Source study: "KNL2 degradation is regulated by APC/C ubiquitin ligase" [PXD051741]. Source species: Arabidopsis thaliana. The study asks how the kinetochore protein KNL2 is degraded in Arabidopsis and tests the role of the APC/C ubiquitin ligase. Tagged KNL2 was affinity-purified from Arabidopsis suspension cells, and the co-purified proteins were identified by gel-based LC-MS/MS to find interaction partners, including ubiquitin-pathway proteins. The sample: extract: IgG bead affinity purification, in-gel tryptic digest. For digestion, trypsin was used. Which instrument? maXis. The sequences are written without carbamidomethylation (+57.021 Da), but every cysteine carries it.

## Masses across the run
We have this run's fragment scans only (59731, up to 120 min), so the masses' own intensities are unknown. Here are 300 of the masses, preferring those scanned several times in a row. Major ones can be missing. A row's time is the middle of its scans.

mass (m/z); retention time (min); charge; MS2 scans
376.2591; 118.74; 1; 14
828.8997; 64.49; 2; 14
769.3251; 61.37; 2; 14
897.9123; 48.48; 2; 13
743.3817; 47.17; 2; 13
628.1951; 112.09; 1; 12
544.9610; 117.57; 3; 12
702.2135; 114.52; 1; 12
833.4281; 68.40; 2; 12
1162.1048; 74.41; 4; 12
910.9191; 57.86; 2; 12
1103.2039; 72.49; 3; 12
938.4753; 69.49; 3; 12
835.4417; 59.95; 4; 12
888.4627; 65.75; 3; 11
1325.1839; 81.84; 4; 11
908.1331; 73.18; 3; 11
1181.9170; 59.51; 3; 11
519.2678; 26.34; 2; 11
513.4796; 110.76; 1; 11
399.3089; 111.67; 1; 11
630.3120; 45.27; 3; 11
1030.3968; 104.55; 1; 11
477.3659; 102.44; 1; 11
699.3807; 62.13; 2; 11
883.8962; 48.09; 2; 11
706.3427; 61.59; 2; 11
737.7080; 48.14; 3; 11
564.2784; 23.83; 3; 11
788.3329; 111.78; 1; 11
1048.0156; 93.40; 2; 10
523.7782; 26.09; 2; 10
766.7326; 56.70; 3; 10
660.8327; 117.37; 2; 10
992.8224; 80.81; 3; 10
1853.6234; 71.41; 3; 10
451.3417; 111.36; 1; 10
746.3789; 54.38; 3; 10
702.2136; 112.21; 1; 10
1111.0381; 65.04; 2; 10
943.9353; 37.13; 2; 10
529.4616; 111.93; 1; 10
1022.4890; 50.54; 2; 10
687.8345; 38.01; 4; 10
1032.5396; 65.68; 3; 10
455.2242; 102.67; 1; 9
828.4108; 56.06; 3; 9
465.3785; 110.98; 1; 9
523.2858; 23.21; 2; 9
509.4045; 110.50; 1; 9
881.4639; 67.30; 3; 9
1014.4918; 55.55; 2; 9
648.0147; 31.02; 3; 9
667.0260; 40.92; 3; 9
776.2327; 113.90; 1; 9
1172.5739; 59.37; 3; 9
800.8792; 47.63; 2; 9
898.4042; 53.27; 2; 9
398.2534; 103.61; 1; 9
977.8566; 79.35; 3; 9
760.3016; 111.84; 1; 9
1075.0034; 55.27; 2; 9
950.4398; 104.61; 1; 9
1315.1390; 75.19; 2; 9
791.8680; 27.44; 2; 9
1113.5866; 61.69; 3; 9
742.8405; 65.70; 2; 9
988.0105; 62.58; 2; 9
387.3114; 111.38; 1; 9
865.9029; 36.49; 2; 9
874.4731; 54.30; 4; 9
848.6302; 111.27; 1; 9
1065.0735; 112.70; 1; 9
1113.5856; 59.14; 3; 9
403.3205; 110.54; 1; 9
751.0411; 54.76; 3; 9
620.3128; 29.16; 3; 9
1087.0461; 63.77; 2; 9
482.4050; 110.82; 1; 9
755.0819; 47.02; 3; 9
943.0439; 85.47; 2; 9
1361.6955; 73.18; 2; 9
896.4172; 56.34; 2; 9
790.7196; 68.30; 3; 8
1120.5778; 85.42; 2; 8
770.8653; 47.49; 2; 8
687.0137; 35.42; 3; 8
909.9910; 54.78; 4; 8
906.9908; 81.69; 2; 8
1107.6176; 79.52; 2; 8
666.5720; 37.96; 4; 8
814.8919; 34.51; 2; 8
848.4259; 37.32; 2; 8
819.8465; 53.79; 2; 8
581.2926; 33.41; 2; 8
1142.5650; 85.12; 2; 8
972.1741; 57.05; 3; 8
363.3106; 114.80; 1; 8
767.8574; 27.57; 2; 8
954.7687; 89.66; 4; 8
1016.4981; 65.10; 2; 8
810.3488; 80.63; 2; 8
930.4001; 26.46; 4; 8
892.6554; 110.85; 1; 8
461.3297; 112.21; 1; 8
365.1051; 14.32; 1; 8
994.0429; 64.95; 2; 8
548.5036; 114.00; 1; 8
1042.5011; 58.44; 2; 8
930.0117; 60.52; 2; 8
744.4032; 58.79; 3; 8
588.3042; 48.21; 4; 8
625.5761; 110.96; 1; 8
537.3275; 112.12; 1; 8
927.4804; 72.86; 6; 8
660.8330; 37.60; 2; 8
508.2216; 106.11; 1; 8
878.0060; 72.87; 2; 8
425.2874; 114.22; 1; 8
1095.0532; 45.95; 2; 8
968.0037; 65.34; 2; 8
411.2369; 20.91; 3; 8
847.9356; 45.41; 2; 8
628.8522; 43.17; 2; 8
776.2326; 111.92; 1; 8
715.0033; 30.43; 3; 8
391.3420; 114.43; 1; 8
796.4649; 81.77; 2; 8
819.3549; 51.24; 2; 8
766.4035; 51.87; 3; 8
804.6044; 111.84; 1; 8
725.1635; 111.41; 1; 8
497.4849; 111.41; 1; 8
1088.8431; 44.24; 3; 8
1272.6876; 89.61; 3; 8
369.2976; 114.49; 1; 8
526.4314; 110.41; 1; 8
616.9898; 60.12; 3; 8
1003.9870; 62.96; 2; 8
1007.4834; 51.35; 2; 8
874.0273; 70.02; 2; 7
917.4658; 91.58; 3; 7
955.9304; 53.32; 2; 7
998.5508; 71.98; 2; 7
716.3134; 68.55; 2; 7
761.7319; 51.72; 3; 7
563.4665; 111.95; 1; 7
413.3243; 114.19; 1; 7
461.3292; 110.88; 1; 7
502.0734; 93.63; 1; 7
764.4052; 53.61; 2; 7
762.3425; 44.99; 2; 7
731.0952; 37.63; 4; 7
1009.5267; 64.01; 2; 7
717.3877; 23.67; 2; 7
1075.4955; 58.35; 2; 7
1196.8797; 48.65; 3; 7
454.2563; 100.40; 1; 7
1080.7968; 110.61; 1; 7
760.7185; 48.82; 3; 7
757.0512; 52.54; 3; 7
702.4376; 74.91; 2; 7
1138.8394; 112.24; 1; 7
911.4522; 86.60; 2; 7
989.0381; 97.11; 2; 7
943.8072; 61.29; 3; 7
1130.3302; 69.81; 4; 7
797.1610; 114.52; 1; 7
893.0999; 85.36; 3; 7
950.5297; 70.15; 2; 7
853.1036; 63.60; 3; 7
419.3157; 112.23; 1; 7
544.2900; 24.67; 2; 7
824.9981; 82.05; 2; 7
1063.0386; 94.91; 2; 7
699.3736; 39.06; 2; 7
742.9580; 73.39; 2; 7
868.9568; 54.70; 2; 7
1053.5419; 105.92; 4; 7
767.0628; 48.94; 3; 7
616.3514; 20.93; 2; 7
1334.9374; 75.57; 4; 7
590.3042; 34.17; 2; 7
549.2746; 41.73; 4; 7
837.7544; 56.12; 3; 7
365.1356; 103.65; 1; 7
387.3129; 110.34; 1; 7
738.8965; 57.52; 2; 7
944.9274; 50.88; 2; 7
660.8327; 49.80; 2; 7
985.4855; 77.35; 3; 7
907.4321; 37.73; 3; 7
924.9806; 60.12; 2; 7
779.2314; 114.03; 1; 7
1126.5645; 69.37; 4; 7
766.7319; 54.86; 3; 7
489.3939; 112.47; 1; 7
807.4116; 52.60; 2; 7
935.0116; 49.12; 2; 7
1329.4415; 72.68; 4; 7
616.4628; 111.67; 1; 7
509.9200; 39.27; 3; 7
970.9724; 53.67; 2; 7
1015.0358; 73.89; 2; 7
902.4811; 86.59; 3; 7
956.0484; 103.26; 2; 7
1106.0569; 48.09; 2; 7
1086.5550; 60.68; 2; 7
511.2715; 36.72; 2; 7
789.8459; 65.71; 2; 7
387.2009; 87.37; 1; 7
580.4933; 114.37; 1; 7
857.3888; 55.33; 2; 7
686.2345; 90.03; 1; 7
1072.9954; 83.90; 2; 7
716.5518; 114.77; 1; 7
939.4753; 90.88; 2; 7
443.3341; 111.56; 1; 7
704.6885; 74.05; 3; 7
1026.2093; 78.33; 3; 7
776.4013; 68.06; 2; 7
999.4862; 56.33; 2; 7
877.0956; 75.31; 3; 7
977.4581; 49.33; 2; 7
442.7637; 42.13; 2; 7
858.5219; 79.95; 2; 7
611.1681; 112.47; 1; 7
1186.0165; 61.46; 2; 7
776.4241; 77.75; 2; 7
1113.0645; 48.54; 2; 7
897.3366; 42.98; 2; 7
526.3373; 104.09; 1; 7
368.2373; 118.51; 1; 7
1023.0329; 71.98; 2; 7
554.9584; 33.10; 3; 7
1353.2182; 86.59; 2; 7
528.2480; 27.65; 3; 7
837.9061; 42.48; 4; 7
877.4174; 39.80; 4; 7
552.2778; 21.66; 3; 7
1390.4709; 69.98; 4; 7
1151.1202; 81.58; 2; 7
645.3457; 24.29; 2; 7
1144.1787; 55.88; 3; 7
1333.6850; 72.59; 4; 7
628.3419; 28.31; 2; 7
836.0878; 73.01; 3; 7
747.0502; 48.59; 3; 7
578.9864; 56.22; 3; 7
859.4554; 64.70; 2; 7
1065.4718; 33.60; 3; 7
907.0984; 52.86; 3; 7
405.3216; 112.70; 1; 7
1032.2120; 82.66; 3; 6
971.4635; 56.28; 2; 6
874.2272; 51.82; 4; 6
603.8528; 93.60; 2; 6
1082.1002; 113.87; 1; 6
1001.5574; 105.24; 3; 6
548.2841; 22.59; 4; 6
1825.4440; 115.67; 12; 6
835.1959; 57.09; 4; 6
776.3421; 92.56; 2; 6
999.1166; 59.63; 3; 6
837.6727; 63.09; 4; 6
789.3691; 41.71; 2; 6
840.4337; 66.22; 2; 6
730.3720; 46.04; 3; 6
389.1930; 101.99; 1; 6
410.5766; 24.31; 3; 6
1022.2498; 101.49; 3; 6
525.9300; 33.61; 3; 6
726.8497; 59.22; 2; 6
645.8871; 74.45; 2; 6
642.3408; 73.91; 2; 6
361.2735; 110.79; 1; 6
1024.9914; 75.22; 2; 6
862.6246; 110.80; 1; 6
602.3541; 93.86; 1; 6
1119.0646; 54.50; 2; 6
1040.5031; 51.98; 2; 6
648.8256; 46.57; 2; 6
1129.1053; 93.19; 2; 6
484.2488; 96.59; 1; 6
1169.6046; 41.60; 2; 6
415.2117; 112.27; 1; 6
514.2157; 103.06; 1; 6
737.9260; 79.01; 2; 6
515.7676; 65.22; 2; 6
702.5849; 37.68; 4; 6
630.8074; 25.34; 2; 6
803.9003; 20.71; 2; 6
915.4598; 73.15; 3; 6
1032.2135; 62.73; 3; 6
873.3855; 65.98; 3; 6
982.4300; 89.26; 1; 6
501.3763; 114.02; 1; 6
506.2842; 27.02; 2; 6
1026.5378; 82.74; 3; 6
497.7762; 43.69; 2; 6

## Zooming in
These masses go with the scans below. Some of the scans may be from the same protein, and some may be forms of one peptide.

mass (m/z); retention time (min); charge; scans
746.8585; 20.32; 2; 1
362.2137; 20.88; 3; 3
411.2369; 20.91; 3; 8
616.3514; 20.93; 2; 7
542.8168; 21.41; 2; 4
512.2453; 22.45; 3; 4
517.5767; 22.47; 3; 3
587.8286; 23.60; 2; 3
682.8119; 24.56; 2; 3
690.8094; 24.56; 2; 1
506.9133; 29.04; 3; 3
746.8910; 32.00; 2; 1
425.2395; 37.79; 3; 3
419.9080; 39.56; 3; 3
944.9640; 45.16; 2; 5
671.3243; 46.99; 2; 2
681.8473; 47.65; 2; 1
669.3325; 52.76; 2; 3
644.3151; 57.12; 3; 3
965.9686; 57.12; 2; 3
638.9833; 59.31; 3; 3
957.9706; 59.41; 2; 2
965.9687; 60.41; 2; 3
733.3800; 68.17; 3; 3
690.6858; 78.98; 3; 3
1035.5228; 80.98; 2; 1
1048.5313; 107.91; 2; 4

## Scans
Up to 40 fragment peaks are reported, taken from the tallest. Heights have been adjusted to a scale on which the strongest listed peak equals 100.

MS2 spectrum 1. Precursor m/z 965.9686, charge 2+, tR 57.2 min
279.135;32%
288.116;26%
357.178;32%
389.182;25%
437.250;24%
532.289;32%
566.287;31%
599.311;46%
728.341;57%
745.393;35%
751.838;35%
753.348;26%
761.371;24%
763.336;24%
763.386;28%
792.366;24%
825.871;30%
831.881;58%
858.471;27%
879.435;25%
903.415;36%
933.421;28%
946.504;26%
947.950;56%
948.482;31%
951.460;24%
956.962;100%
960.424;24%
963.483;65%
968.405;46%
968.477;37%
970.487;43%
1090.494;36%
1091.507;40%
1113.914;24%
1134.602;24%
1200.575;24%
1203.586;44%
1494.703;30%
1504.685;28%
Annotated peaks: {"y3 +YVR": 437.250, "y4 +E": 566.287, "y9": 1090.494, "y10 +I": 1203.586, "y13 +EGD": 1504.685, "y15++ +GT": 831.881, "b7": 728.341, "b14": 1494.703, "prec-H2O++": 956.962, "int. GTE": 288.116}
Putative peptide: (+42.01)-LIGTEGDIGSWGHEYVR
Reliability: 0.40
Other candidates: n/a
From: 26S proteasome non-ATPase regulatory subunit 2 homolog A (RPN1A, Q9SIV2), if the peptide is right

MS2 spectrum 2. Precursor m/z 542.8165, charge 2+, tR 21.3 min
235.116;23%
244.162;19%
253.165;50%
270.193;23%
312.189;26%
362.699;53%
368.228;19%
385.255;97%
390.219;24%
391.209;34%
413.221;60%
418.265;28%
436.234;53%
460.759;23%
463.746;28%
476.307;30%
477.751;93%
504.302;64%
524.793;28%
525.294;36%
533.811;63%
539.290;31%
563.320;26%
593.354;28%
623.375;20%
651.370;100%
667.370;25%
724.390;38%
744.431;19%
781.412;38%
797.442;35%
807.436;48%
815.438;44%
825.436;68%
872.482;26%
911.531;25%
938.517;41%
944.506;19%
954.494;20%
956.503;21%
Annotated peaks: {"y4": 418.265, "y7 +PHY": 815.438, "b2 +LR": 270.193, "b4 +PH": 504.302, "b5 +Y": 667.370, "b6 +G": 724.390, "b6++": 362.699, "b7 +T": 825.436, "b7++": 413.221, "b8 +L": 938.517, "y5-H2O": 563.320, "y7-H2O": 797.442, "b2-NH3": 253.165, "b7-H2O": 807.436, "b8-H2O++": 460.759, "a4": 476.307, "prec-H2O++": 533.811}
Putative peptide: LRPHYGTLK
Reliability: 0.99
Other candidates: n/a
From: 26S proteasome non-ATPase regulatory subunit 2 homolog A (RPN1A, Q9SIV2)

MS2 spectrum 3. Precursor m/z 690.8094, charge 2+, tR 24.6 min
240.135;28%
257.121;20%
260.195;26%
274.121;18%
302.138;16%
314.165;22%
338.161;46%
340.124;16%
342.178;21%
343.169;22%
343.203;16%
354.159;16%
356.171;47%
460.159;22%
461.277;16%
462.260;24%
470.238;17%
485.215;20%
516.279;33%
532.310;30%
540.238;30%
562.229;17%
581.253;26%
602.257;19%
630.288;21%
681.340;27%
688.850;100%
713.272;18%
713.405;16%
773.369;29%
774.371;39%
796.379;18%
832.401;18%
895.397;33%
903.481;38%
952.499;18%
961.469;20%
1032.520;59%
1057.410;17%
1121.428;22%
Annotated peaks: {"y2 +LK": 260.195, "y4 +SD": 462.260, "b3 +AFH": 356.171, "b4 +E": 485.215, "b10": 1121.428, "y8-CH4SO": 832.401, "b3-H2O": 338.161}
Putative peptide: AFHETM(+15.99)ADSDLK
Reliability: 0.90
Other candidates: n/a
From: 26S proteasome non-ATPase regulatory subunit 2 homolog A (RPN1A, Q9SIV2)

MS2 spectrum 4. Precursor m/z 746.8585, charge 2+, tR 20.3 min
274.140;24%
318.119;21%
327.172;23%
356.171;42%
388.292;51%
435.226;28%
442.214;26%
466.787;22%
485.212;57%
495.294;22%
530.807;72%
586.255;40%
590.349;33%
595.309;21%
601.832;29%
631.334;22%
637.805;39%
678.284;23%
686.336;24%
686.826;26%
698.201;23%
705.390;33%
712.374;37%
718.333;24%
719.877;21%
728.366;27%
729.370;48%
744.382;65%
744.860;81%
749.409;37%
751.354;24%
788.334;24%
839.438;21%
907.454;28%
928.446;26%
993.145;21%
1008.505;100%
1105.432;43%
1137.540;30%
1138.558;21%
Annotated peaks: {"y3 +LKK": 388.292, "y5 +SD": 590.349, "y6 +D": 705.390, "y8 +MA": 907.454, "y9 +T": 1008.505, "y10 +E": 1137.540, "y11++ +H": 637.805, "b3 +AFH": 356.171, "b4 +E": 485.212, "b5 +T": 586.255, "b7 +MA": 788.334, "b10 +DSD": 1105.432}
Putative peptide: AFHETMADSDLKK
Reliability: 0.99
Other candidates: n/a
From: 26S proteasome non-ATPase regulatory subunit 2 homolog A (RPN1A, Q9SIV2)

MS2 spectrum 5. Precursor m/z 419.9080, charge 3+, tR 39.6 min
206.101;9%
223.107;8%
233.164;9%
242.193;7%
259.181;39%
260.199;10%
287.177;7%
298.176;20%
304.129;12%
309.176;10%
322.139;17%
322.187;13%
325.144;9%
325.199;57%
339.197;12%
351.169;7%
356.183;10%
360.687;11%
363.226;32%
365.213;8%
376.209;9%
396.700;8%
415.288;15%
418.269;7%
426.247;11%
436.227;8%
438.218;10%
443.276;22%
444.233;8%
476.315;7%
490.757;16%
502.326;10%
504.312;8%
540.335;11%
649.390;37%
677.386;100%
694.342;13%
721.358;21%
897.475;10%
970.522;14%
Compared with scan 2, this peptide measures about 173.08 Da heavier. Recurring here: scan 2's y4. Shifted by that mass: scan 2's b2 to 443.276 (b3 here), b4 to 677.386 (b5 here), b6 to 897.475 (b7 here).
Annotated peaks: {"y2 +LK": 260.199, "y4 +GT": 418.269, "b2 +(+26.02)-FL": 287.177, "b3 +R": 443.276, "b4 +P": 540.335, "b5 +H": 677.386, "b5++": 339.197, "b7 +YG": 897.475, "b3-NH3": 426.247, "b8-H2O++": 490.757, "a2": 259.181, "a3": 415.288, "int. YGT-H2O": 304.129, "int. YGT": 322.139}
Putative peptide: (+26.02)-FLRPHYGTLK
Reliability: 0.85
Other candidates: n/a
From: 26S proteasome non-ATPase regulatory subunit 2 homolog A (RPN1A, Q9SIV2)

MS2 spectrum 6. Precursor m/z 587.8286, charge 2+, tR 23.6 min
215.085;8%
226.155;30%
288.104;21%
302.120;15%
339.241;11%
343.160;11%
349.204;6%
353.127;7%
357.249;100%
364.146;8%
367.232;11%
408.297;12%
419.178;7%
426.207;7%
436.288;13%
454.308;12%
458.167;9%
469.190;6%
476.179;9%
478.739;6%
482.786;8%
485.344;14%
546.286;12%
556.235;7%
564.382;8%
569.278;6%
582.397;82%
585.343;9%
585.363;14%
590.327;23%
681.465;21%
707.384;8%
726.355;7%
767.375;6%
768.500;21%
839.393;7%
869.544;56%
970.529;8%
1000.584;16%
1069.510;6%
Annotated peaks: {"y3 +PLK": 357.249, "y4 +K": 485.344, "y5 +P": 582.397, "y6 +V": 681.465, "y7 +S": 768.500, "y8 +T": 869.544, "y9 +M": 1000.584, "y3-H2O": 339.241, "b3-H2O": 288.104, "b5-H2O": 476.179, "int. PK": 226.155, "int. PKPL": 436.288}
Putative peptide: SSMTSVPKPLK
Reliability: 0.99
Other candidates: n/a
From: 26S proteasome non-ATPase regulatory subunit 2 homolog A (RPN1A, Q9SIV2) (or a close relative)

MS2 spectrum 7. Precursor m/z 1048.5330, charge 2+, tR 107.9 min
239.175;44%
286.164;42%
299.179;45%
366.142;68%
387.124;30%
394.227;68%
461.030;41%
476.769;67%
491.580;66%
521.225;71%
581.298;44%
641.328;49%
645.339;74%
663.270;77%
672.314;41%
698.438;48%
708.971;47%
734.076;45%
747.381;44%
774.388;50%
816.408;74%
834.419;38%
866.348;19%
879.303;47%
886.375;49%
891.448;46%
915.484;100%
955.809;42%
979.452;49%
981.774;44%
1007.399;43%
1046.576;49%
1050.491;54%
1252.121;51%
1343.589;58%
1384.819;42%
Annotated peaks: {"y9": 979.452, "y10 +A": 1050.491, "b4": 521.225, "b6 +IL": 747.381, "b7 +S": 834.419, "b9 +VL": 1046.576, "b7-H2O": 816.408, "b8-H2O": 915.484}
Putative peptide: (+42.01)-YLSDILSVLALTMSADGER
Reliability: 0.40
Other candidates: n/a
From: 26S proteasome non-ATPase regulatory subunit 2 homolog A (RPN1A, Q9SIV2), if the peptide is right

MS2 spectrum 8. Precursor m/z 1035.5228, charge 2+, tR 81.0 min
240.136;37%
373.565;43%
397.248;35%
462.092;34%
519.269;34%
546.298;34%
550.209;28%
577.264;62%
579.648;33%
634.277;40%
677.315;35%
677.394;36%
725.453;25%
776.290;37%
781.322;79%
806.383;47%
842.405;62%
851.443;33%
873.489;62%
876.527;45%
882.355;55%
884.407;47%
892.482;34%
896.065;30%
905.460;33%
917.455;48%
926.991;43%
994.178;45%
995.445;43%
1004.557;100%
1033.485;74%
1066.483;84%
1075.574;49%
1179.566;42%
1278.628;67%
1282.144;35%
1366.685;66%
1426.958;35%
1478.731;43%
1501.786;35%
Annotated peaks: {"y6": 634.277, "y7 +M(+15.99)": 781.322, "y8 +T": 882.355, "y9 +L": 995.445, "y10 +A": 1066.483, "y11 +L": 1179.566, "y12 +V": 1278.628, "y14 +LS": 1478.731, "b9": 1004.557}
Putative peptide: YLSDILSVLALTM(+15.99)SADGER
Reliability: 0.90
Other candidates: n/a
From: 26S proteasome non-ATPase regulatory subunit 2 homolog A (RPN1A, Q9SIV2)

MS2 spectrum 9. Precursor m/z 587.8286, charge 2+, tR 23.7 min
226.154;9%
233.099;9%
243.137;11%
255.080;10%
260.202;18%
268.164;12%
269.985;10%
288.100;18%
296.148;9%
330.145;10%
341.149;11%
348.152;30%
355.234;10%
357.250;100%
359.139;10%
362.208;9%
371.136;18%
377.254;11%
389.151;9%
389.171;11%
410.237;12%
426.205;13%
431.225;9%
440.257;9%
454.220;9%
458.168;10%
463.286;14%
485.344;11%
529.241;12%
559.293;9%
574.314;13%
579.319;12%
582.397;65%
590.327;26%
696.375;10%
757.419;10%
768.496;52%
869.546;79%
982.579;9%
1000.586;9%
Same precursor as scan 6 and at about the same time. The peaks in common include that scan's y3, y4, y5, y7, y8 and y9.
Annotated peaks: {"y3 +PLK": 357.250, "y4 +K": 485.344, "y5 +P": 582.397, "y7 +SV": 768.496, "y8 +T": 869.546, "y9 +M": 1000.586, "y9-H2O": 982.579, "b3-H2O": 288.100, "b4-H2O": 389.151, "prec-NH3++": 579.319, "int. PK": 226.154}
Putative peptide: SSMTSVPKPLK
Reliability: 0.99
Other candidates: n/a
From: 26S proteasome non-ATPase regulatory subunit 2 homolog A (RPN1A, Q9SIV2) (or a close relative)

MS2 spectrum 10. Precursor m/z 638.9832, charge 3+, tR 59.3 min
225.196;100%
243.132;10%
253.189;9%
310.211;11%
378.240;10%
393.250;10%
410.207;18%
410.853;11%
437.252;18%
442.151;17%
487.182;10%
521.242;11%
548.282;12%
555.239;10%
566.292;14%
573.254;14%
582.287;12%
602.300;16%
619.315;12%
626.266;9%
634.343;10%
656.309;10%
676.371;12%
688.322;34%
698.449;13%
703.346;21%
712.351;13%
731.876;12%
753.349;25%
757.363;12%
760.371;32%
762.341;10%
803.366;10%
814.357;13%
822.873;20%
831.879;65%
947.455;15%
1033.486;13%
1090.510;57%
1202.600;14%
Annotated peaks: {"y3 +YVR": 437.252, "y4 +E": 566.292, "y5 +H": 703.346, "y6 +G": 760.371, "y8 +SW": 1033.486, "y9 +G": 1090.510, "y10++ +I": 602.300, "y12++ +GD": 688.322, "y14++ +TE": 803.366, "y15++ +G": 831.879, "b2 +(+26.02)-LI": 253.189, "b3 +G": 310.211, "b7": 712.351, "y4-H2O": 548.282, "y15-H2O++": 822.873, "b4-H2O": 393.250, "a2": 225.196}
Putative peptide: (+26.02)-LIGTEGDIGSWGHEYVR
Reliability: 0.80
Other candidates: n/a
From: 26S proteasome non-ATPase regulatory subunit 2 homolog A (RPN1A, Q9SIV2), if the peptide is right

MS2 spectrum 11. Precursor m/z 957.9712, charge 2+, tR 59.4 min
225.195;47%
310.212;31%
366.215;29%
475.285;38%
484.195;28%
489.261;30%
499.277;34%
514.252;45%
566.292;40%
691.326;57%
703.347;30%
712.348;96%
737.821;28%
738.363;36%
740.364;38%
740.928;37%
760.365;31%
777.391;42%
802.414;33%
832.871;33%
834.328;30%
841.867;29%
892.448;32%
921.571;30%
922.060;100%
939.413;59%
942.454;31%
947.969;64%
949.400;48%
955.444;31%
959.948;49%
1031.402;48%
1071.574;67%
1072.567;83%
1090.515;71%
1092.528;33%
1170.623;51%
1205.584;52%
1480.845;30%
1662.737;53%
Annotated peaks: {"y4": 566.292, "y5 +H": 703.347, "y6 +G": 760.365, "y9 +GSW": 1090.515, "y15": 1662.737, "b3 +(+26.02)-LIG": 310.212, "b7": 712.348, "a2": 225.195}
Putative peptide: (+26.02)-LIGTEGDIGSWGHEYVR
Reliability: 0.40
Other candidates: n/a
From: 26S proteasome non-ATPase regulatory subunit 2 homolog A (RPN1A, Q9SIV2), if the peptide is right

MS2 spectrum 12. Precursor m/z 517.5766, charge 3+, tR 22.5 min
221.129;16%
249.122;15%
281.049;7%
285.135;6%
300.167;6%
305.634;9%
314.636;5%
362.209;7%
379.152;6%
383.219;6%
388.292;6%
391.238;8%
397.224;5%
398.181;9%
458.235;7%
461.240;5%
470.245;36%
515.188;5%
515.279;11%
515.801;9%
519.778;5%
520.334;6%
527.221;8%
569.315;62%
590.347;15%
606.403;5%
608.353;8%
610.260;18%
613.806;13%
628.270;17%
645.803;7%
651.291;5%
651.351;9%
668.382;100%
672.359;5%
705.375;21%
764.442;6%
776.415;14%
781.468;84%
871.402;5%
Compared with scan 4, the neutral mass is about 58.01 Da heavier. Recurring here: scan 4's y3, y5 and y6.
Annotated peaks: {"y3 +LKK": 388.292, "y5 +SD": 590.347, "y6 +D": 705.375, "y7 +A": 776.415, "y11++": 645.803, "b3 +(+42.01)-AFH": 398.181, "b4 +E": 527.221, "b5 +T": 628.270, "b5++": 314.636, "y11-CH4SO++": 613.806, "b5-H2O": 610.260, "b5-H2O++": 305.634, "b6-H2O++": 379.152, "int. HETM(+15.99)": 515.188}
Putative peptide: (+42.01)-AFHETM(+15.99)ADSDLKK
Reliability: 0.85
Other candidates: n/a
From: 26S proteasome non-ATPase regulatory subunit 2 homolog A (RPN1A, Q9SIV2)

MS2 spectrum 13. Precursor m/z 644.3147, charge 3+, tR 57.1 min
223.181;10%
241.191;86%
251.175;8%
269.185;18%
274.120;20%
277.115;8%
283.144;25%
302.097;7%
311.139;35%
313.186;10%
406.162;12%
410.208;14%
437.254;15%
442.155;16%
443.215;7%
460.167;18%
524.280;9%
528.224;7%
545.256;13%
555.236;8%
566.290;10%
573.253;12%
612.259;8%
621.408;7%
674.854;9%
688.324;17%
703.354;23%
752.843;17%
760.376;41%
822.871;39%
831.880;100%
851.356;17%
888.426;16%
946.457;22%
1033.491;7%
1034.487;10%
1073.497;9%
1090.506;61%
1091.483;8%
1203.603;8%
Annotated peaks: {"y3 +YVR": 437.254, "y4 +E": 566.290, "y5 +H": 703.354, "y6 +G": 760.376, "y7 +W": 946.457, "y8 +S": 1033.491, "y9 +G": 1090.506, "y10 +I": 1203.603, "y12++ +GD": 688.324, "y13++ +E": 752.843, "y15++ +GT": 831.880, "y16++ +I": 888.426, "b2 +(+42.01)-LI": 269.185, "y9-NH3": 1073.497, "y15-H2O++": 822.871, "b2-H2O": 251.175, "a2": 241.191, "int. SW": 274.120, "int. EGD": 302.097}
Putative peptide: (+42.01)-LIGTEGDIGSWGHEYVR
Reliability: 0.75
Other candidates: n/a
From: 26S proteasome non-ATPase regulatory subunit 2 homolog A (RPN1A, Q9SIV2), if the peptide is right

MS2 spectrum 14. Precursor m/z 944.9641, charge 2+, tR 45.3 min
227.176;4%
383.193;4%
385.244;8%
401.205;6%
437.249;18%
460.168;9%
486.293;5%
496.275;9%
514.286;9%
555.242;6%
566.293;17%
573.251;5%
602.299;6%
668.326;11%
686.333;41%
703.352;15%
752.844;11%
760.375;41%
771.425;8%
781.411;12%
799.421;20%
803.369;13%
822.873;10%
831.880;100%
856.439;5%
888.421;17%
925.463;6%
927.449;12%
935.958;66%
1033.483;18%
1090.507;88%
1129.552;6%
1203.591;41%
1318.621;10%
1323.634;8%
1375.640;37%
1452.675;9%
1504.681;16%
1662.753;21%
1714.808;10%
Annotated peaks: {"y3 +YVR": 437.249, "y4 +E": 566.293, "y5 +H": 703.352, "y6 +G": 760.375, "y8 +SW": 1033.483, "y9 +G": 1090.507, "y10 +I": 1203.591, "y10++": 602.299, "y11 +D": 1318.621, "y12 +G": 1375.640, "y13 +E": 1504.681, "y13++": 752.844, "y14++ +T": 803.369, "y15 +G": 1662.753, "y15++": 831.880, "y16++ +I": 888.421, "b2 +LI": 227.176, "b4 +GT": 385.244, "b5 +E": 514.286, "b7 +GD": 686.333, "b8 +I": 799.421, "b9 +G": 856.439, "b11 +SW": 1129.552, "b13 +GH": 1323.634, "b14 +E": 1452.675, "b16 +YV": 1714.808, "y15-H2O++": 822.873, "b5-H2O": 496.275, "b7-H2O": 668.326, "b8-H2O": 781.411, "b10-H2O": 925.463, "a5": 486.293, "a8": 771.425, "prec-H2O++": 935.958, "int. IGTE": 401.205}
Putative peptide: LIGTEGDIGSWGHEYVR
Reliability: 0.99
Other candidates: n/a
From: 26S proteasome non-ATPase regulatory subunit 2 homolog A (RPN1A, Q9SIV2)

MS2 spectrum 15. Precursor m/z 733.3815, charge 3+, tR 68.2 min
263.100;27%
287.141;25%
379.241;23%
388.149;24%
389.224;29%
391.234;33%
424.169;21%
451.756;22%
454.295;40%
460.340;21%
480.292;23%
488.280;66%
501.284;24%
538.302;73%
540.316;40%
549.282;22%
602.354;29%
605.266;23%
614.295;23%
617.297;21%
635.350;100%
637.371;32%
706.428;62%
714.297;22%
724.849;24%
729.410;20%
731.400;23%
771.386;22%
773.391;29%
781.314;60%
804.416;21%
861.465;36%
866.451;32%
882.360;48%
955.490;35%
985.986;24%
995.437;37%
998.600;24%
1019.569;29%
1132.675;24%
Compared with scan 8, the neutral mass is about 128.09 Da heavier. Recurring here: scan 8's y7, y8 and y9.
Annotated peaks: {"y7": 781.314, "y8 +T": 882.360, "y9 +L": 995.437, "b9": 1019.569, "b10 +L": 1132.675, "b11++ +A": 602.354, "b8-H2O++": 451.756, "b9-H2O++": 501.284}
Putative peptide: KYLSDILSVLALTM(+15.99)SADGER
Reliability: 0.90
Other candidates: n/a
From: 26S proteasome non-ATPase regulatory subunit 2 homolog A (RPN1A, Q9SIV2)

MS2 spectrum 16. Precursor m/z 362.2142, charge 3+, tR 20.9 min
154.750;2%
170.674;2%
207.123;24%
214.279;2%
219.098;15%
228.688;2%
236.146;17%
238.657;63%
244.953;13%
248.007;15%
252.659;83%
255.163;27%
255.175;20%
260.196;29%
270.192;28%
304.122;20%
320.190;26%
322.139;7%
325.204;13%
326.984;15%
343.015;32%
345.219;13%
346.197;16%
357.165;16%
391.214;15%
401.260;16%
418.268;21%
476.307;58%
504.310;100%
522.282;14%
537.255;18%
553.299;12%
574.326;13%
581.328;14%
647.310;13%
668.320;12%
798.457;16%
The same neutral mass as scan 2, in a different charge state and at about the same time. Shared peaks include that scan's b2, b4 and y4.
Annotated peaks: {"y2 +LK": 260.196, "y4 +GT": 418.268, "y5 +Y": 581.328, "b2 +LR": 270.192, "b4 +PH": 504.310, "b4++": 252.659, "a4": 476.307, "int. YGT": 322.139}
Putative peptide: LRPHYGTLK
Reliability: 0.90
Other candidates: n/a
From: 26S proteasome non-ATPase regulatory subunit 2 homolog A (RPN1A, Q9SIV2)

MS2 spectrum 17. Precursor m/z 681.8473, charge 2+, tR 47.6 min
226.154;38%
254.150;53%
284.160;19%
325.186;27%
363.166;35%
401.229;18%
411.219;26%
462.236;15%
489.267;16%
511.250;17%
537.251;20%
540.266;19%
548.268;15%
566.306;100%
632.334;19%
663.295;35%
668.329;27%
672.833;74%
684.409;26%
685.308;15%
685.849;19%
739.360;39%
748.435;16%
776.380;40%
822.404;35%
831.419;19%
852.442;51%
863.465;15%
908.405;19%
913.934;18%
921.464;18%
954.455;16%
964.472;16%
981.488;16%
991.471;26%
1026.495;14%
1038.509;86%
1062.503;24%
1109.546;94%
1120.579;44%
Annotated peaks: {"y3 +YTK": 411.219, "y4 +E": 540.266, "y5 +Q": 668.329, "y6 +A": 739.360, "y7 +I": 852.442, "y8 +E": 981.488, "y9 +G": 1038.509, "y10 +A": 1109.546, "b2 +(+26.02)-NL": 254.150, "b3 +A": 325.186, "b5 +GE": 511.250, "a2": 226.154}
Putative peptide: (+26.02)-NLAGEIAQEYTK
Reliability: 0.85
Other candidates: n/a
From: 26S proteasome non-ATPase regulatory subunit 2 homolog A (RPN1A, Q9SIV2)

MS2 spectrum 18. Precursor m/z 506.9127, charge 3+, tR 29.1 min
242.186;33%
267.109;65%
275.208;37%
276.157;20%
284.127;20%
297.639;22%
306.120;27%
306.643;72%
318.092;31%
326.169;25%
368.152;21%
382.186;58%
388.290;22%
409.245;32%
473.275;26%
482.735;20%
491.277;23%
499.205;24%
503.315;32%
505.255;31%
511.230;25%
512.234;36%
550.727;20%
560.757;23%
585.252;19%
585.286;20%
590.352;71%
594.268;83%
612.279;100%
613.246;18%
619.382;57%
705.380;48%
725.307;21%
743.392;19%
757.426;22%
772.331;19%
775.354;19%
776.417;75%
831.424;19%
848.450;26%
Against scan 4, this peptide measures about 26.01 Da heavier. The peaks in common include that scan's y3, y5 and y6. Shifted by that mass: scan 4's b3 to 382.186, b4 to 511.230, b5 to 612.279.
Annotated peaks: {"y2 +KK": 275.208, "y3 +L": 388.290, "y4 +D": 503.315, "y5 +S": 590.352, "y6 +D": 705.380, "y7 +A": 776.417, "b3 +(+26.02)-AFH": 382.186, "b4 +E": 511.230, "b5 +T": 612.279, "b5++": 306.643, "b5-H2O": 594.268, "b5-H2O++": 297.639, "b6-H2O": 725.307, "int. LK": 242.186, "int. HE": 267.109, "int. DSD": 318.092}
Putative peptide: (+26.02)-AFHETMADSDLKK
Reliability: 0.90
Other candidates: n/a
From: 26S proteasome non-ATPase regulatory subunit 2 homolog A (RPN1A, Q9SIV2)

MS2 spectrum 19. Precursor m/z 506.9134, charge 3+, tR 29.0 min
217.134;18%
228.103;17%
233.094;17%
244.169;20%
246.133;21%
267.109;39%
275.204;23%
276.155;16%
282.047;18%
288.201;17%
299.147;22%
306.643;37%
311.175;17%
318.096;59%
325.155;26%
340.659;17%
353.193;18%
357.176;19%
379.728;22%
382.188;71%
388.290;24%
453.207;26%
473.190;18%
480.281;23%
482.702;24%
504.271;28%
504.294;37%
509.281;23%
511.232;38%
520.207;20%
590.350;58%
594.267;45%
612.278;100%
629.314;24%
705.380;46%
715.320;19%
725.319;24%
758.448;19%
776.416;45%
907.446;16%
The same precursor as scan 18 and at about the same time. The peaks in common include that scan's b4, b5, b5++, y2, y3, y5, y6 and y7.
Annotated peaks: {"y2 +KK": 275.204, "y3 +L": 388.290, "y5 +SD": 590.350, "y6 +D": 705.380, "y6++": 353.193, "y7 +A": 776.416, "y8 +M": 907.446, "b3 +(+26.02)-AFH": 382.188, "b4 +E": 511.232, "b5 +T": 612.278, "b5++": 306.643, "b5-H2O": 594.267, "b6-H2O": 725.319, "a2": 217.134, "int. TM": 233.094, "int. HE": 267.109, "int. DSD": 318.096}
Putative peptide: (+26.02)-AFHETMADSDLKK
Reliability: 0.90
Other candidates: n/a
From: 26S proteasome non-ATPase regulatory subunit 2 homolog A (RPN1A, Q9SIV2)

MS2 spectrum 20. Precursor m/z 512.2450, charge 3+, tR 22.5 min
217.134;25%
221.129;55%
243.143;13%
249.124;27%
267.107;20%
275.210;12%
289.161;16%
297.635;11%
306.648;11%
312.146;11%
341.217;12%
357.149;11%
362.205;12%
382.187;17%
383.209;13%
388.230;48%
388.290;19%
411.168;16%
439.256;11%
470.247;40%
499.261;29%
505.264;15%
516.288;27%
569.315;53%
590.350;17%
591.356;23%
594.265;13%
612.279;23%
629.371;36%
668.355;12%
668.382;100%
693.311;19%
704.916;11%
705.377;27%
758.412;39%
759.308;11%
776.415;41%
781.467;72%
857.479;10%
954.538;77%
Against scan 19, this peptide measures about 15.99 Da heavier. Shared peaks include that scan's b3, b5, b5++, y2, y3, y5, y6 and y7.
Annotated peaks: {"y2 +KK": 275.210, "y3 +L": 388.290, "y5 +SD": 590.350, "y6 +D": 705.377, "y7 +A": 776.415, "b3 +(+26.02)-AFH": 382.187, "b5 +ET": 612.279, "b5++": 306.648, "b6 +M(+15.99)": 759.308, "y7-H2O": 758.412, "b5-H2O": 594.265, "b5-H2O++": 297.635, "a2": 217.134}
Putative peptide: (+26.02)-AFHETM(+15.99)ADSDLKK
Reliability: 0.85
Other candidates: n/a
From: 26S proteasome non-ATPase regulatory subunit 2 homolog A (RPN1A, Q9SIV2)

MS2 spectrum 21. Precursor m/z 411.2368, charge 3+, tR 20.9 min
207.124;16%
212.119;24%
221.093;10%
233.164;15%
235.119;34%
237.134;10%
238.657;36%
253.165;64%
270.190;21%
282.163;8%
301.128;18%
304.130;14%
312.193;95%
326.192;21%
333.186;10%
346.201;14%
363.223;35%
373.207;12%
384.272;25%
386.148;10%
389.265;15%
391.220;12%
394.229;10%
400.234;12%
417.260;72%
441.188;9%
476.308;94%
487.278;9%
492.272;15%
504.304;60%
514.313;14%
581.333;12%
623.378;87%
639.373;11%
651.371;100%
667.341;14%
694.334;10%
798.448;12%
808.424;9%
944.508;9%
Relative to scan 5, this peptide measures about 26.01 Da lighter. Moved by the same mass, divided by the ion's charge: that scan's b3 to 417.260, b4 to 514.313, b5 to 651.371, b5++ to 326.192.
Annotated peaks: {"y5": 581.333, "b3 +FLR": 417.260, "b4 +P": 514.313, "b5 +H": 651.371, "b5++": 326.192, "y5-H2O++": 282.163, "b3-NH3": 400.234, "a2": 233.164, "a3": 389.265, "a5": 623.378, "int. RPH": 391.220, "int. LRPH": 504.304}
Putative peptide: FLRPHYGTLK
Reliability: 0.90
Other candidates: n/a
From: 26S proteasome non-ATPase regulatory subunit 2 homolog A (RPN1A, Q9SIV2)

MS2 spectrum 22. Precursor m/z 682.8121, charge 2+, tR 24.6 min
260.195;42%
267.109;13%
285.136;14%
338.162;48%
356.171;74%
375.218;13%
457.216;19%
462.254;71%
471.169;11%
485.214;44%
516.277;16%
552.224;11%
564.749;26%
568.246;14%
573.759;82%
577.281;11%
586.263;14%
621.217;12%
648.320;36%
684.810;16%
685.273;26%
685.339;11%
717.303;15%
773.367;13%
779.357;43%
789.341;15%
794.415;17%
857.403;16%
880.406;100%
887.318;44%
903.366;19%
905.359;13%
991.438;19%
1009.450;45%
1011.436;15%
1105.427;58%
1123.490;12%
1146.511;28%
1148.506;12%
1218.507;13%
Compared with scan 3, this peptide measures about 15.99 Da lighter. The peaks in common include that scan's b3, b4, y2 and y4. Shifted by that mass: scan 3's b10 to 1105.427.
Annotated peaks: {"y2 +LK": 260.195, "y4 +SD": 462.254, "y5 +D": 577.281, "y6 +A": 648.320, "y7 +M": 779.357, "y8 +T": 880.406, "y9 +E": 1009.450, "y10 +H": 1146.511, "y10++": 573.759, "b3 +AFH": 356.171, "b4 +E": 485.214, "b5 +T": 586.263, "b6 +M": 717.303, "b8 +AD": 903.366, "b10 +SD": 1105.427, "b11 +L": 1218.507, "y9-H2O": 991.438, "y10-H2O++": 564.749, "b3-H2O": 338.162, "b5-H2O": 568.246, "a4": 457.216, "int. HE": 267.109, "int. FH": 285.136}
Putative peptide: AFHETMADSDLK
Reliability: 0.99
Other candidates: n/a
From: 26S proteasome non-ATPase regulatory subunit 2 homolog A (RPN1A, Q9SIV2)

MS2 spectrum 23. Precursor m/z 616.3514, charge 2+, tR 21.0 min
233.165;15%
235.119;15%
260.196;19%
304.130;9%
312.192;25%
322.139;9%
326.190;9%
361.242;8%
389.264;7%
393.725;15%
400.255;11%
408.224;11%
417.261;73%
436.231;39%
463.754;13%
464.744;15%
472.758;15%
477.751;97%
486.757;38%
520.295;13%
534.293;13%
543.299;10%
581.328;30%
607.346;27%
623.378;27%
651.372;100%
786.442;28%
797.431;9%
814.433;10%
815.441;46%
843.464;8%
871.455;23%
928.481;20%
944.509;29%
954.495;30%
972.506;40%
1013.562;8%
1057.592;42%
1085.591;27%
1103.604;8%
Same neutral mass as scan 21, in a different charge state and at about the same time. The peaks in common include that scan's b3, b5, b5++ and y5.
Annotated peaks: {"y2 +LK": 260.196, "y3 +T": 361.242, "y5 +YG": 581.328, "y7 +PH": 815.441, "y7++": 408.224, "b3 +FLR": 417.261, "b5 +PH": 651.372, "b5++": 326.190, "b6 +Y": 814.433, "b7 +G": 871.455, "b7++": 436.231, "b8 +T": 972.506, "b8++": 486.757, "b9 +L": 1085.591, "b9++": 543.299, "y4-H2O": 400.255, "y7-H2O": 797.431, "b8-H2O": 954.495, "b8-H2O++": 477.751, "b9-H2O++": 534.293, "a2": 233.165, "a3": 389.264, "a5": 623.378, "a6": 786.442, "a7": 843.464, "a8": 944.509, "a9": 1057.592, "prec-H2O++": 607.346, "int. PH": 235.119, "int. YGT-H2O": 304.130, "int. YGT": 322.139}
Putative peptide: FLRPHYGTLK
Reliability: 0.99
Other candidates: n/a
From: 26S proteasome non-ATPase regulatory subunit 2 homolog A (RPN1A, Q9SIV2)

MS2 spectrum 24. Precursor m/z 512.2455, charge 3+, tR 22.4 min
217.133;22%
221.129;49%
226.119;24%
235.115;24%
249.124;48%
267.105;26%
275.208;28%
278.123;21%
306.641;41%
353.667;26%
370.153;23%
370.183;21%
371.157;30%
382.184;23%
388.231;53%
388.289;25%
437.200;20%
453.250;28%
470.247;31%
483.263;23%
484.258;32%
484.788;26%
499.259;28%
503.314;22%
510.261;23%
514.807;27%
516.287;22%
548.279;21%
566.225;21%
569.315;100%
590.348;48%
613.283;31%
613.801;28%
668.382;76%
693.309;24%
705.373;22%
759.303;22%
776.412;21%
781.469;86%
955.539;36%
The same precursor as scan 20 and at about the same time. The peaks in common include that scan's b3, b5++, b6, y2, y3, y5, y6 and y7.
Annotated peaks: {"y2 +KK": 275.208, "y3 +L": 388.289, "y4 +D": 503.314, "y5 +S": 590.348, "y6 +D": 705.373, "y7 +A": 776.412, "b3 +(+26.02)-AFH": 382.184, "b5++ +ET": 306.641, "b6 +M(+15.99)": 759.303, "b6-H2O++": 371.157, "a2": 217.133}
Putative peptide: (+26.02)-AFHETM(+15.99)ADSDLKK
Reliability: 0.80
Other candidates: n/a
From: 26S proteasome non-ATPase regulatory subunit 2 homolog A (RPN1A, Q9SIV2), if the peptide is right

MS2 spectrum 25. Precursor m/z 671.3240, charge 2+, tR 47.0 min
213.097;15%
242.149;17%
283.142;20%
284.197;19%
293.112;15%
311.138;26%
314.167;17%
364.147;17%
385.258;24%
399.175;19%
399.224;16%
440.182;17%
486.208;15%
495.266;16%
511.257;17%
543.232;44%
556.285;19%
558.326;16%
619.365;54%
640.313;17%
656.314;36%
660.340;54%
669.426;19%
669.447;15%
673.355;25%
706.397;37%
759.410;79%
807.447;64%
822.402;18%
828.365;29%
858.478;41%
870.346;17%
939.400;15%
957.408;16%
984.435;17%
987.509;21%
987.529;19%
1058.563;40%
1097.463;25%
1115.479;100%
Relative to scan 14, this peptide measures about 547.28 Da lighter. Shifted by that mass: that scan's y6 to 213.097 (y2 here), y8 to 486.208 (y4 here), y9 to 543.232 (y5 here), y10 to 656.314 (y6 here), y12 to 828.365 (y8 here).
Annotated peaks: {"y2 +GH": 213.097, "y3 +W": 399.175, "y4 +S": 486.208, "y5 +G": 543.232, "y6 +I": 656.314, "y8 +GD": 828.365, "y9 +E": 957.408, "y11 +GT": 1115.479, "b3 +LIG": 284.197, "y9-H2O": 939.400, "y11-H2O": 1097.463}
Putative peptide: LIGTEGDIGSWGH
Reliability: 0.99
Other candidates: n/a
From: 26S proteasome non-ATPase regulatory subunit 2 homolog A (RPN1A, Q9SIV2)

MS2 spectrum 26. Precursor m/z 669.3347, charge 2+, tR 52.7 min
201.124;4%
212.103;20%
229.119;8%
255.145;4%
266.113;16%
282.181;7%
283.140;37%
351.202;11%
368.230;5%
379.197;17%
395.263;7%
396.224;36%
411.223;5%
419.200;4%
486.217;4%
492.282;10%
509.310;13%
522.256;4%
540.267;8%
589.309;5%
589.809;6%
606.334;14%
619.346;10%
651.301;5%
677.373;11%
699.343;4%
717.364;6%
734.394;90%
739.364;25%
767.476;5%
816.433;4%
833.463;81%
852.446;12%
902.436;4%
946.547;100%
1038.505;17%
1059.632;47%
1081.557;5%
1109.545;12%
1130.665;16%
Compared with scan 17, this peptide measures about 25.03 Da lighter. Shared peaks include scan 17's y3, y4, y6, y7, y9 and y10. Moved by the same mass: scan 17's b2 to 229.119, b5 to 486.217.
Annotated peaks: {"y3 +YTK": 411.223, "y4 +E": 540.267, "y6 +AQ": 739.364, "y7 +I": 852.446, "y9 +GE": 1038.505, "y10 +A": 1109.545, "b2 +N(+0.98)L": 229.119, "b5 +AGE": 486.217, "y4-H2O": 522.256, "y5-NH3": 651.301, "a2": 201.124}
Putative peptide: N(+0.98)LAGEIAQEYTK
Reliability: 0.75
Other candidates: n/a
From: 26S proteasome non-ATPase regulatory subunit 2 homolog A (RPN1A, Q9SIV2), if the peptide is right

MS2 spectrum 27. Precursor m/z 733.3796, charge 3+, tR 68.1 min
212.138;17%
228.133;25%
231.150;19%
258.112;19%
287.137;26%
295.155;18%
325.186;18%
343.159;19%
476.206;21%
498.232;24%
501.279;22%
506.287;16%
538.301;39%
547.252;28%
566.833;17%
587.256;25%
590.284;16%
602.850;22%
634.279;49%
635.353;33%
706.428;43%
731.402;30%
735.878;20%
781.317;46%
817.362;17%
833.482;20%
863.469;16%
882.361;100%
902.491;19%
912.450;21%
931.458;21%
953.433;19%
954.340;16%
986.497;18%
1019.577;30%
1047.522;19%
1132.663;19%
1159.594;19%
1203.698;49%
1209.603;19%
Same precursor as scan 15 and at about the same time. The peaks in common include that scan's b9, b10, y7 and y8.
Annotated peaks: {"y4": 476.206, "y5 +A": 547.252, "y6 +S": 634.279, "y7 +M(+15.99)": 781.317, "y8 +T": 882.361, "y9++ +L": 498.232, "y11++ +LA": 590.284, "b7": 833.482, "b9 +SV": 1019.577, "b10 +L": 1132.663, "b10++": 566.833, "b11 +A": 1203.698, "y2-NH3": 287.137, "b5-H2O++": 295.155, "b8-H2O": 902.491, "b9-H2O++": 501.279}
Putative peptide: KYLSDILSVLALTM(+15.99)SADGER
Reliability: 0.90
Other candidates: n/a
From: 26S proteasome non-ATPase regulatory subunit 2 homolog A (RPN1A, Q9SIV2)

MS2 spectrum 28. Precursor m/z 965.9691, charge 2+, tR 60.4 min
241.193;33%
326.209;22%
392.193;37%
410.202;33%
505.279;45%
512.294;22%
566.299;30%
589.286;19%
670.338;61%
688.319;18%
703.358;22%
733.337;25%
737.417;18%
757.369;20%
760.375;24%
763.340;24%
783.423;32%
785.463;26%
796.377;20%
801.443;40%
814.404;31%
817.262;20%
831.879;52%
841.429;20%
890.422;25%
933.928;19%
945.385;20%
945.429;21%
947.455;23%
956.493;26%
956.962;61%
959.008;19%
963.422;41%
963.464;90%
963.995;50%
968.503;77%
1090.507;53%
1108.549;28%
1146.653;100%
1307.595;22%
Annotated peaks: {"y4": 566.299, "y5 +H": 703.358, "y6 +G": 760.375, "y9 +GSW": 1090.507, "y12++ +GDI": 688.319, "y15++ +GTE": 831.879, "b3 +(+42.01)-LIG": 326.209, "b8": 841.429, "a2": 241.193, "prec-H2O++": 956.962}
Putative peptide: (+42.01)-LIGTEGDIGSWGHEYVR
Reliability: 0.35
Other candidates: n/a
From: 26S proteasome non-ATPase regulatory subunit 2 homolog A (RPN1A, Q9SIV2), if the peptide is right

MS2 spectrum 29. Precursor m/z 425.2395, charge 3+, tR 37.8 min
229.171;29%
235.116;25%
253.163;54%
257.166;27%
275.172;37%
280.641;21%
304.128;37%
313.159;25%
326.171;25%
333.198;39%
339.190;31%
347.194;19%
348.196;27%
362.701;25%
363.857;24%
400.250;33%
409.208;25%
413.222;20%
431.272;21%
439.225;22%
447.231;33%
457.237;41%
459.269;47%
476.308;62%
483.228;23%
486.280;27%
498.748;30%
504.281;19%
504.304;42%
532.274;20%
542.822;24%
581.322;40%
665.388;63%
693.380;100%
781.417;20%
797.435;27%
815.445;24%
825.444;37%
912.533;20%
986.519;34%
Relative to scan 21, the neutral mass is about 42.01 Da heavier. Shared peaks include scan 21's y5. Moved by the same mass, divided by the ion's charge: that scan's b3 to 459.269, b5 to 693.380, b5++ to 347.194.
Annotated peaks: {"y5": 581.322, "y7 +PH": 815.445, "y8++ +R": 486.280, "y9++ +L": 542.822, "b3 +(+42.01)-FLR": 459.269, "b5 +PH": 693.380, "b5++": 347.194, "b7++ +YG": 457.237, "y4-H2O": 400.250, "y7-H2O": 797.435, "b8-H2O++": 498.748, "a2": 275.172, "a3": 431.272, "a5": 665.388, "int. LRPH": 504.304}
Putative peptide: (+42.01)-FLRPHYGTLK
Reliability: 0.85
Other candidates: n/a
From: 26S proteasome non-ATPase regulatory subunit 2 homolog A (RPN1A, Q9SIV2)

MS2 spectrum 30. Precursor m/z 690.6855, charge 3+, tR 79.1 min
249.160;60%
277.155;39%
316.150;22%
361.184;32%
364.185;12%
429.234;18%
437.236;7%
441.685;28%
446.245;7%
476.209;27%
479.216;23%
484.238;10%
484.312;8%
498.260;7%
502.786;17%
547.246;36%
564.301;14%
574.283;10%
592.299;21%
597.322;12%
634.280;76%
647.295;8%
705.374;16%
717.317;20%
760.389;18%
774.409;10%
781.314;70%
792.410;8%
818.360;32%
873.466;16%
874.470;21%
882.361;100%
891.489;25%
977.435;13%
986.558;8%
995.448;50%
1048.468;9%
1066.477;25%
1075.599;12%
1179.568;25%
Same neutral mass as scan 8, in a different charge state, but 2 min earlier. Recurring here: that scan's y6, y7, y8, y9, y10 and y11.
Annotated peaks: {"y3 +GER": 361.184, "y4 +D": 476.209, "y5 +A": 547.246, "y6 +S": 634.280, "y7 +M(+15.99)": 781.314, "y8 +T": 882.361, "y8++": 441.685, "y9 +L": 995.448, "y10 +A": 1066.477, "y11 +L": 1179.568, "b2 +YL": 277.155, "b3 +S": 364.185, "b4 +D": 479.216, "b5 +I": 592.299, "b6 +L": 705.374, "b7 +S": 792.410, "b8 +V": 891.489, "b10 +LA": 1075.599, "y7-CH4SO": 717.317, "y8-CH4SO": 818.360, "y9-H2O": 977.435, "y10-H2O": 1048.468, "b5-H2O": 574.283, "b7-H2O": 774.409, "b8-H2O": 873.466, "b9-H2O": 986.558, "a2": 249.160, "a5": 564.301, "int. LSD": 316.150, "int. LSDI": 429.234}
Putative peptide: YLSDILSVLALTM(+15.99)SADGER
Reliability: 0.99
Other candidates: n/a
From: 26S proteasome non-ATPase regulatory subunit 2 homolog A (RPN1A, Q9SIV2)

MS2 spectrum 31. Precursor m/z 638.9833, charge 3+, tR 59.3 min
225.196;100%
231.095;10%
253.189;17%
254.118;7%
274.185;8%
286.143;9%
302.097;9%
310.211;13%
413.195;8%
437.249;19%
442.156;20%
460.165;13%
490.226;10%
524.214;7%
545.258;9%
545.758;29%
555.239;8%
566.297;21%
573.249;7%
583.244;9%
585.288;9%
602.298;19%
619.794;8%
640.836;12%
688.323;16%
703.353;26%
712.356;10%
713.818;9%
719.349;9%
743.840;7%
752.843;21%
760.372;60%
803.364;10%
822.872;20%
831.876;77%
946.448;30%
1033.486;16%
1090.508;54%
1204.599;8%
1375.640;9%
Against scan 14, the neutral mass is about 26.01 Da heavier. Recurring here: scan 14's y6, y8, y9, y10++, y12, y13++, y14++ and y15++. Shifted by that mass: that scan's b2 to 253.189, b7 to 712.356.
Annotated peaks: {"y2 +VR": 274.185, "y3 +Y": 437.249, "y4 +E": 566.297, "y5 +H": 703.353, "y6 +G": 760.372, "y7 +W": 946.448, "y8 +S": 1033.486, "y9 +G": 1090.508, "y9++": 545.758, "y10++ +I": 602.298, "y12 +GD": 1375.640, "y12++": 688.323, "y13++ +E": 752.843, "y14++ +T": 803.364, "y15++ +G": 831.876, "b2 +(+26.02)-LI": 253.189, "b3 +G": 310.211, "b7": 712.356, "y13-H2O++": 743.840, "y15-H2O++": 822.872, "a2": 225.196, "int. EGD": 302.097}
Putative peptide: (+26.02)-LIGTEGDIGSWGHEYVR
Reliability: 0.80
Other candidates: n/a
From: 26S proteasome non-ATPase regulatory subunit 2 homolog A (RPN1A, Q9SIV2), if the peptide is right

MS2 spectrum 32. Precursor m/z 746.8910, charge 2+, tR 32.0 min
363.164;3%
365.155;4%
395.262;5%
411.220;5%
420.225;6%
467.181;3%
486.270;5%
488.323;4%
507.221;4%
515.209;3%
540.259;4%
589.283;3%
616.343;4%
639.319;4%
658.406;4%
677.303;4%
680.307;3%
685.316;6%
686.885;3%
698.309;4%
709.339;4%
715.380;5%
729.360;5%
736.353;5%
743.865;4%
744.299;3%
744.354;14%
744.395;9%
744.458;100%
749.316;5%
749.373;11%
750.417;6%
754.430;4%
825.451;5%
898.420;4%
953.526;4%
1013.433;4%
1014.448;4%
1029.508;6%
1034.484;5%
Annotated peaks: {"y3 +YTK": 411.220, "y4 +E": 540.259, "b7": 754.430, "b8 +A": 825.451, "b9 +Q": 953.526}
Putative peptide: RNLAGEIAQEYTK
Reliability: 0.45
Other candidates: n/a
From: 26S proteasome non-ATPase regulatory subunit 2 homolog A (RPN1A, Q9SIV2), if the peptide is right

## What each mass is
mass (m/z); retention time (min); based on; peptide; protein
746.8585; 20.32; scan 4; AFHETMADSDLKK; RPN1A
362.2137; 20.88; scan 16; LRPHYGTLK; RPN1A
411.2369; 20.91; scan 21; FLRPHYGTLK; RPN1A
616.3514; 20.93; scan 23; FLRPHYGTLK; RPN1A
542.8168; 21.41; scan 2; LRPHYGTLK; RPN1A
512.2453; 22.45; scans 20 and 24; (+26.02)-AFHETM(+15.99)ADSDLKK; RPN1A
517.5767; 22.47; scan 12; (+42.01)-AFHETM(+15.99)ADSDLKK; RPN1A
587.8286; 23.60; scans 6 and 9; SSMTSVPKPLK; RPN1A (or a close relative)
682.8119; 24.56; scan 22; AFHETMADSDLK; RPN1A
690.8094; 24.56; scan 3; AFHETM(+15.99)ADSDLK; RPN1A
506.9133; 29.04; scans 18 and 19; (+26.02)-AFHETMADSDLKK; RPN1A
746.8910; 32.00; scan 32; RNLAGEIAQEYTK (only a guess); RPN1A, if the peptide is right
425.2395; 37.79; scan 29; (+42.01)-FLRPHYGTLK; RPN1A
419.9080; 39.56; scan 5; (+26.02)-FLRPHYGTLK; RPN1A
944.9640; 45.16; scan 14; LIGTEGDIGSWGHEYVR; RPN1A
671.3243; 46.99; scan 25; LIGTEGDIGSWGH; RPN1A
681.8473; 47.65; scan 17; (+26.02)-NLAGEIAQEYTK; RPN1A
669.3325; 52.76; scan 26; N(+0.98)LAGEIAQEYTK (uncertain); RPN1A, if the peptide is right
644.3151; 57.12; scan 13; (+42.01)-LIGTEGDIGSWGHEYVR (uncertain); RPN1A, if the peptide is right
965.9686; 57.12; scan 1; (+42.01)-LIGTEGDIGSWGHEYVR (only a guess); RPN1A, if the peptide is right
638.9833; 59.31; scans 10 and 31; (+26.02)-LIGTEGDIGSWGHEYVR (uncertain); RPN1A, if the peptide is right
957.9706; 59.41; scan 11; (+26.02)-LIGTEGDIGSWGHEYVR (only a guess); RPN1A, if the peptide is right
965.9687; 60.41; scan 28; (+42.01)-LIGTEGDIGSWGHEYVR (only a guess); RPN1A, if the peptide is right
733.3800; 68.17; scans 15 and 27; KYLSDILSVLALTM(+15.99)SADGER; RPN1A
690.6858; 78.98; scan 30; YLSDILSVLALTM(+15.99)SADGER; RPN1A
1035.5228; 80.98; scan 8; YLSDILSVLALTM(+15.99)SADGER; RPN1A
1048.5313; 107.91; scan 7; (+42.01)-YLSDILSVLALTMSADGER (only a guess); RPN1A, if the peptide is right

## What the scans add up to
- Scans 2, 3, 4, 5, 6, 8, 9, 12, 14, 15, 16, 17, 18, 19, 20, 21, 22, 23, 25, 27, 29 and 30: 10 peptides of 26S proteasome non-ATPase regulatory subunit 2 homolog A (RPN1A, Q9SIV2). These scans cover residues 81-133 and 140-168 of its 891 residues. 1 of the peptides could also come from a close relative. Scans 1, 7, 10, 11, 13, 24, 26, 28, 31 and 32 may belong here too.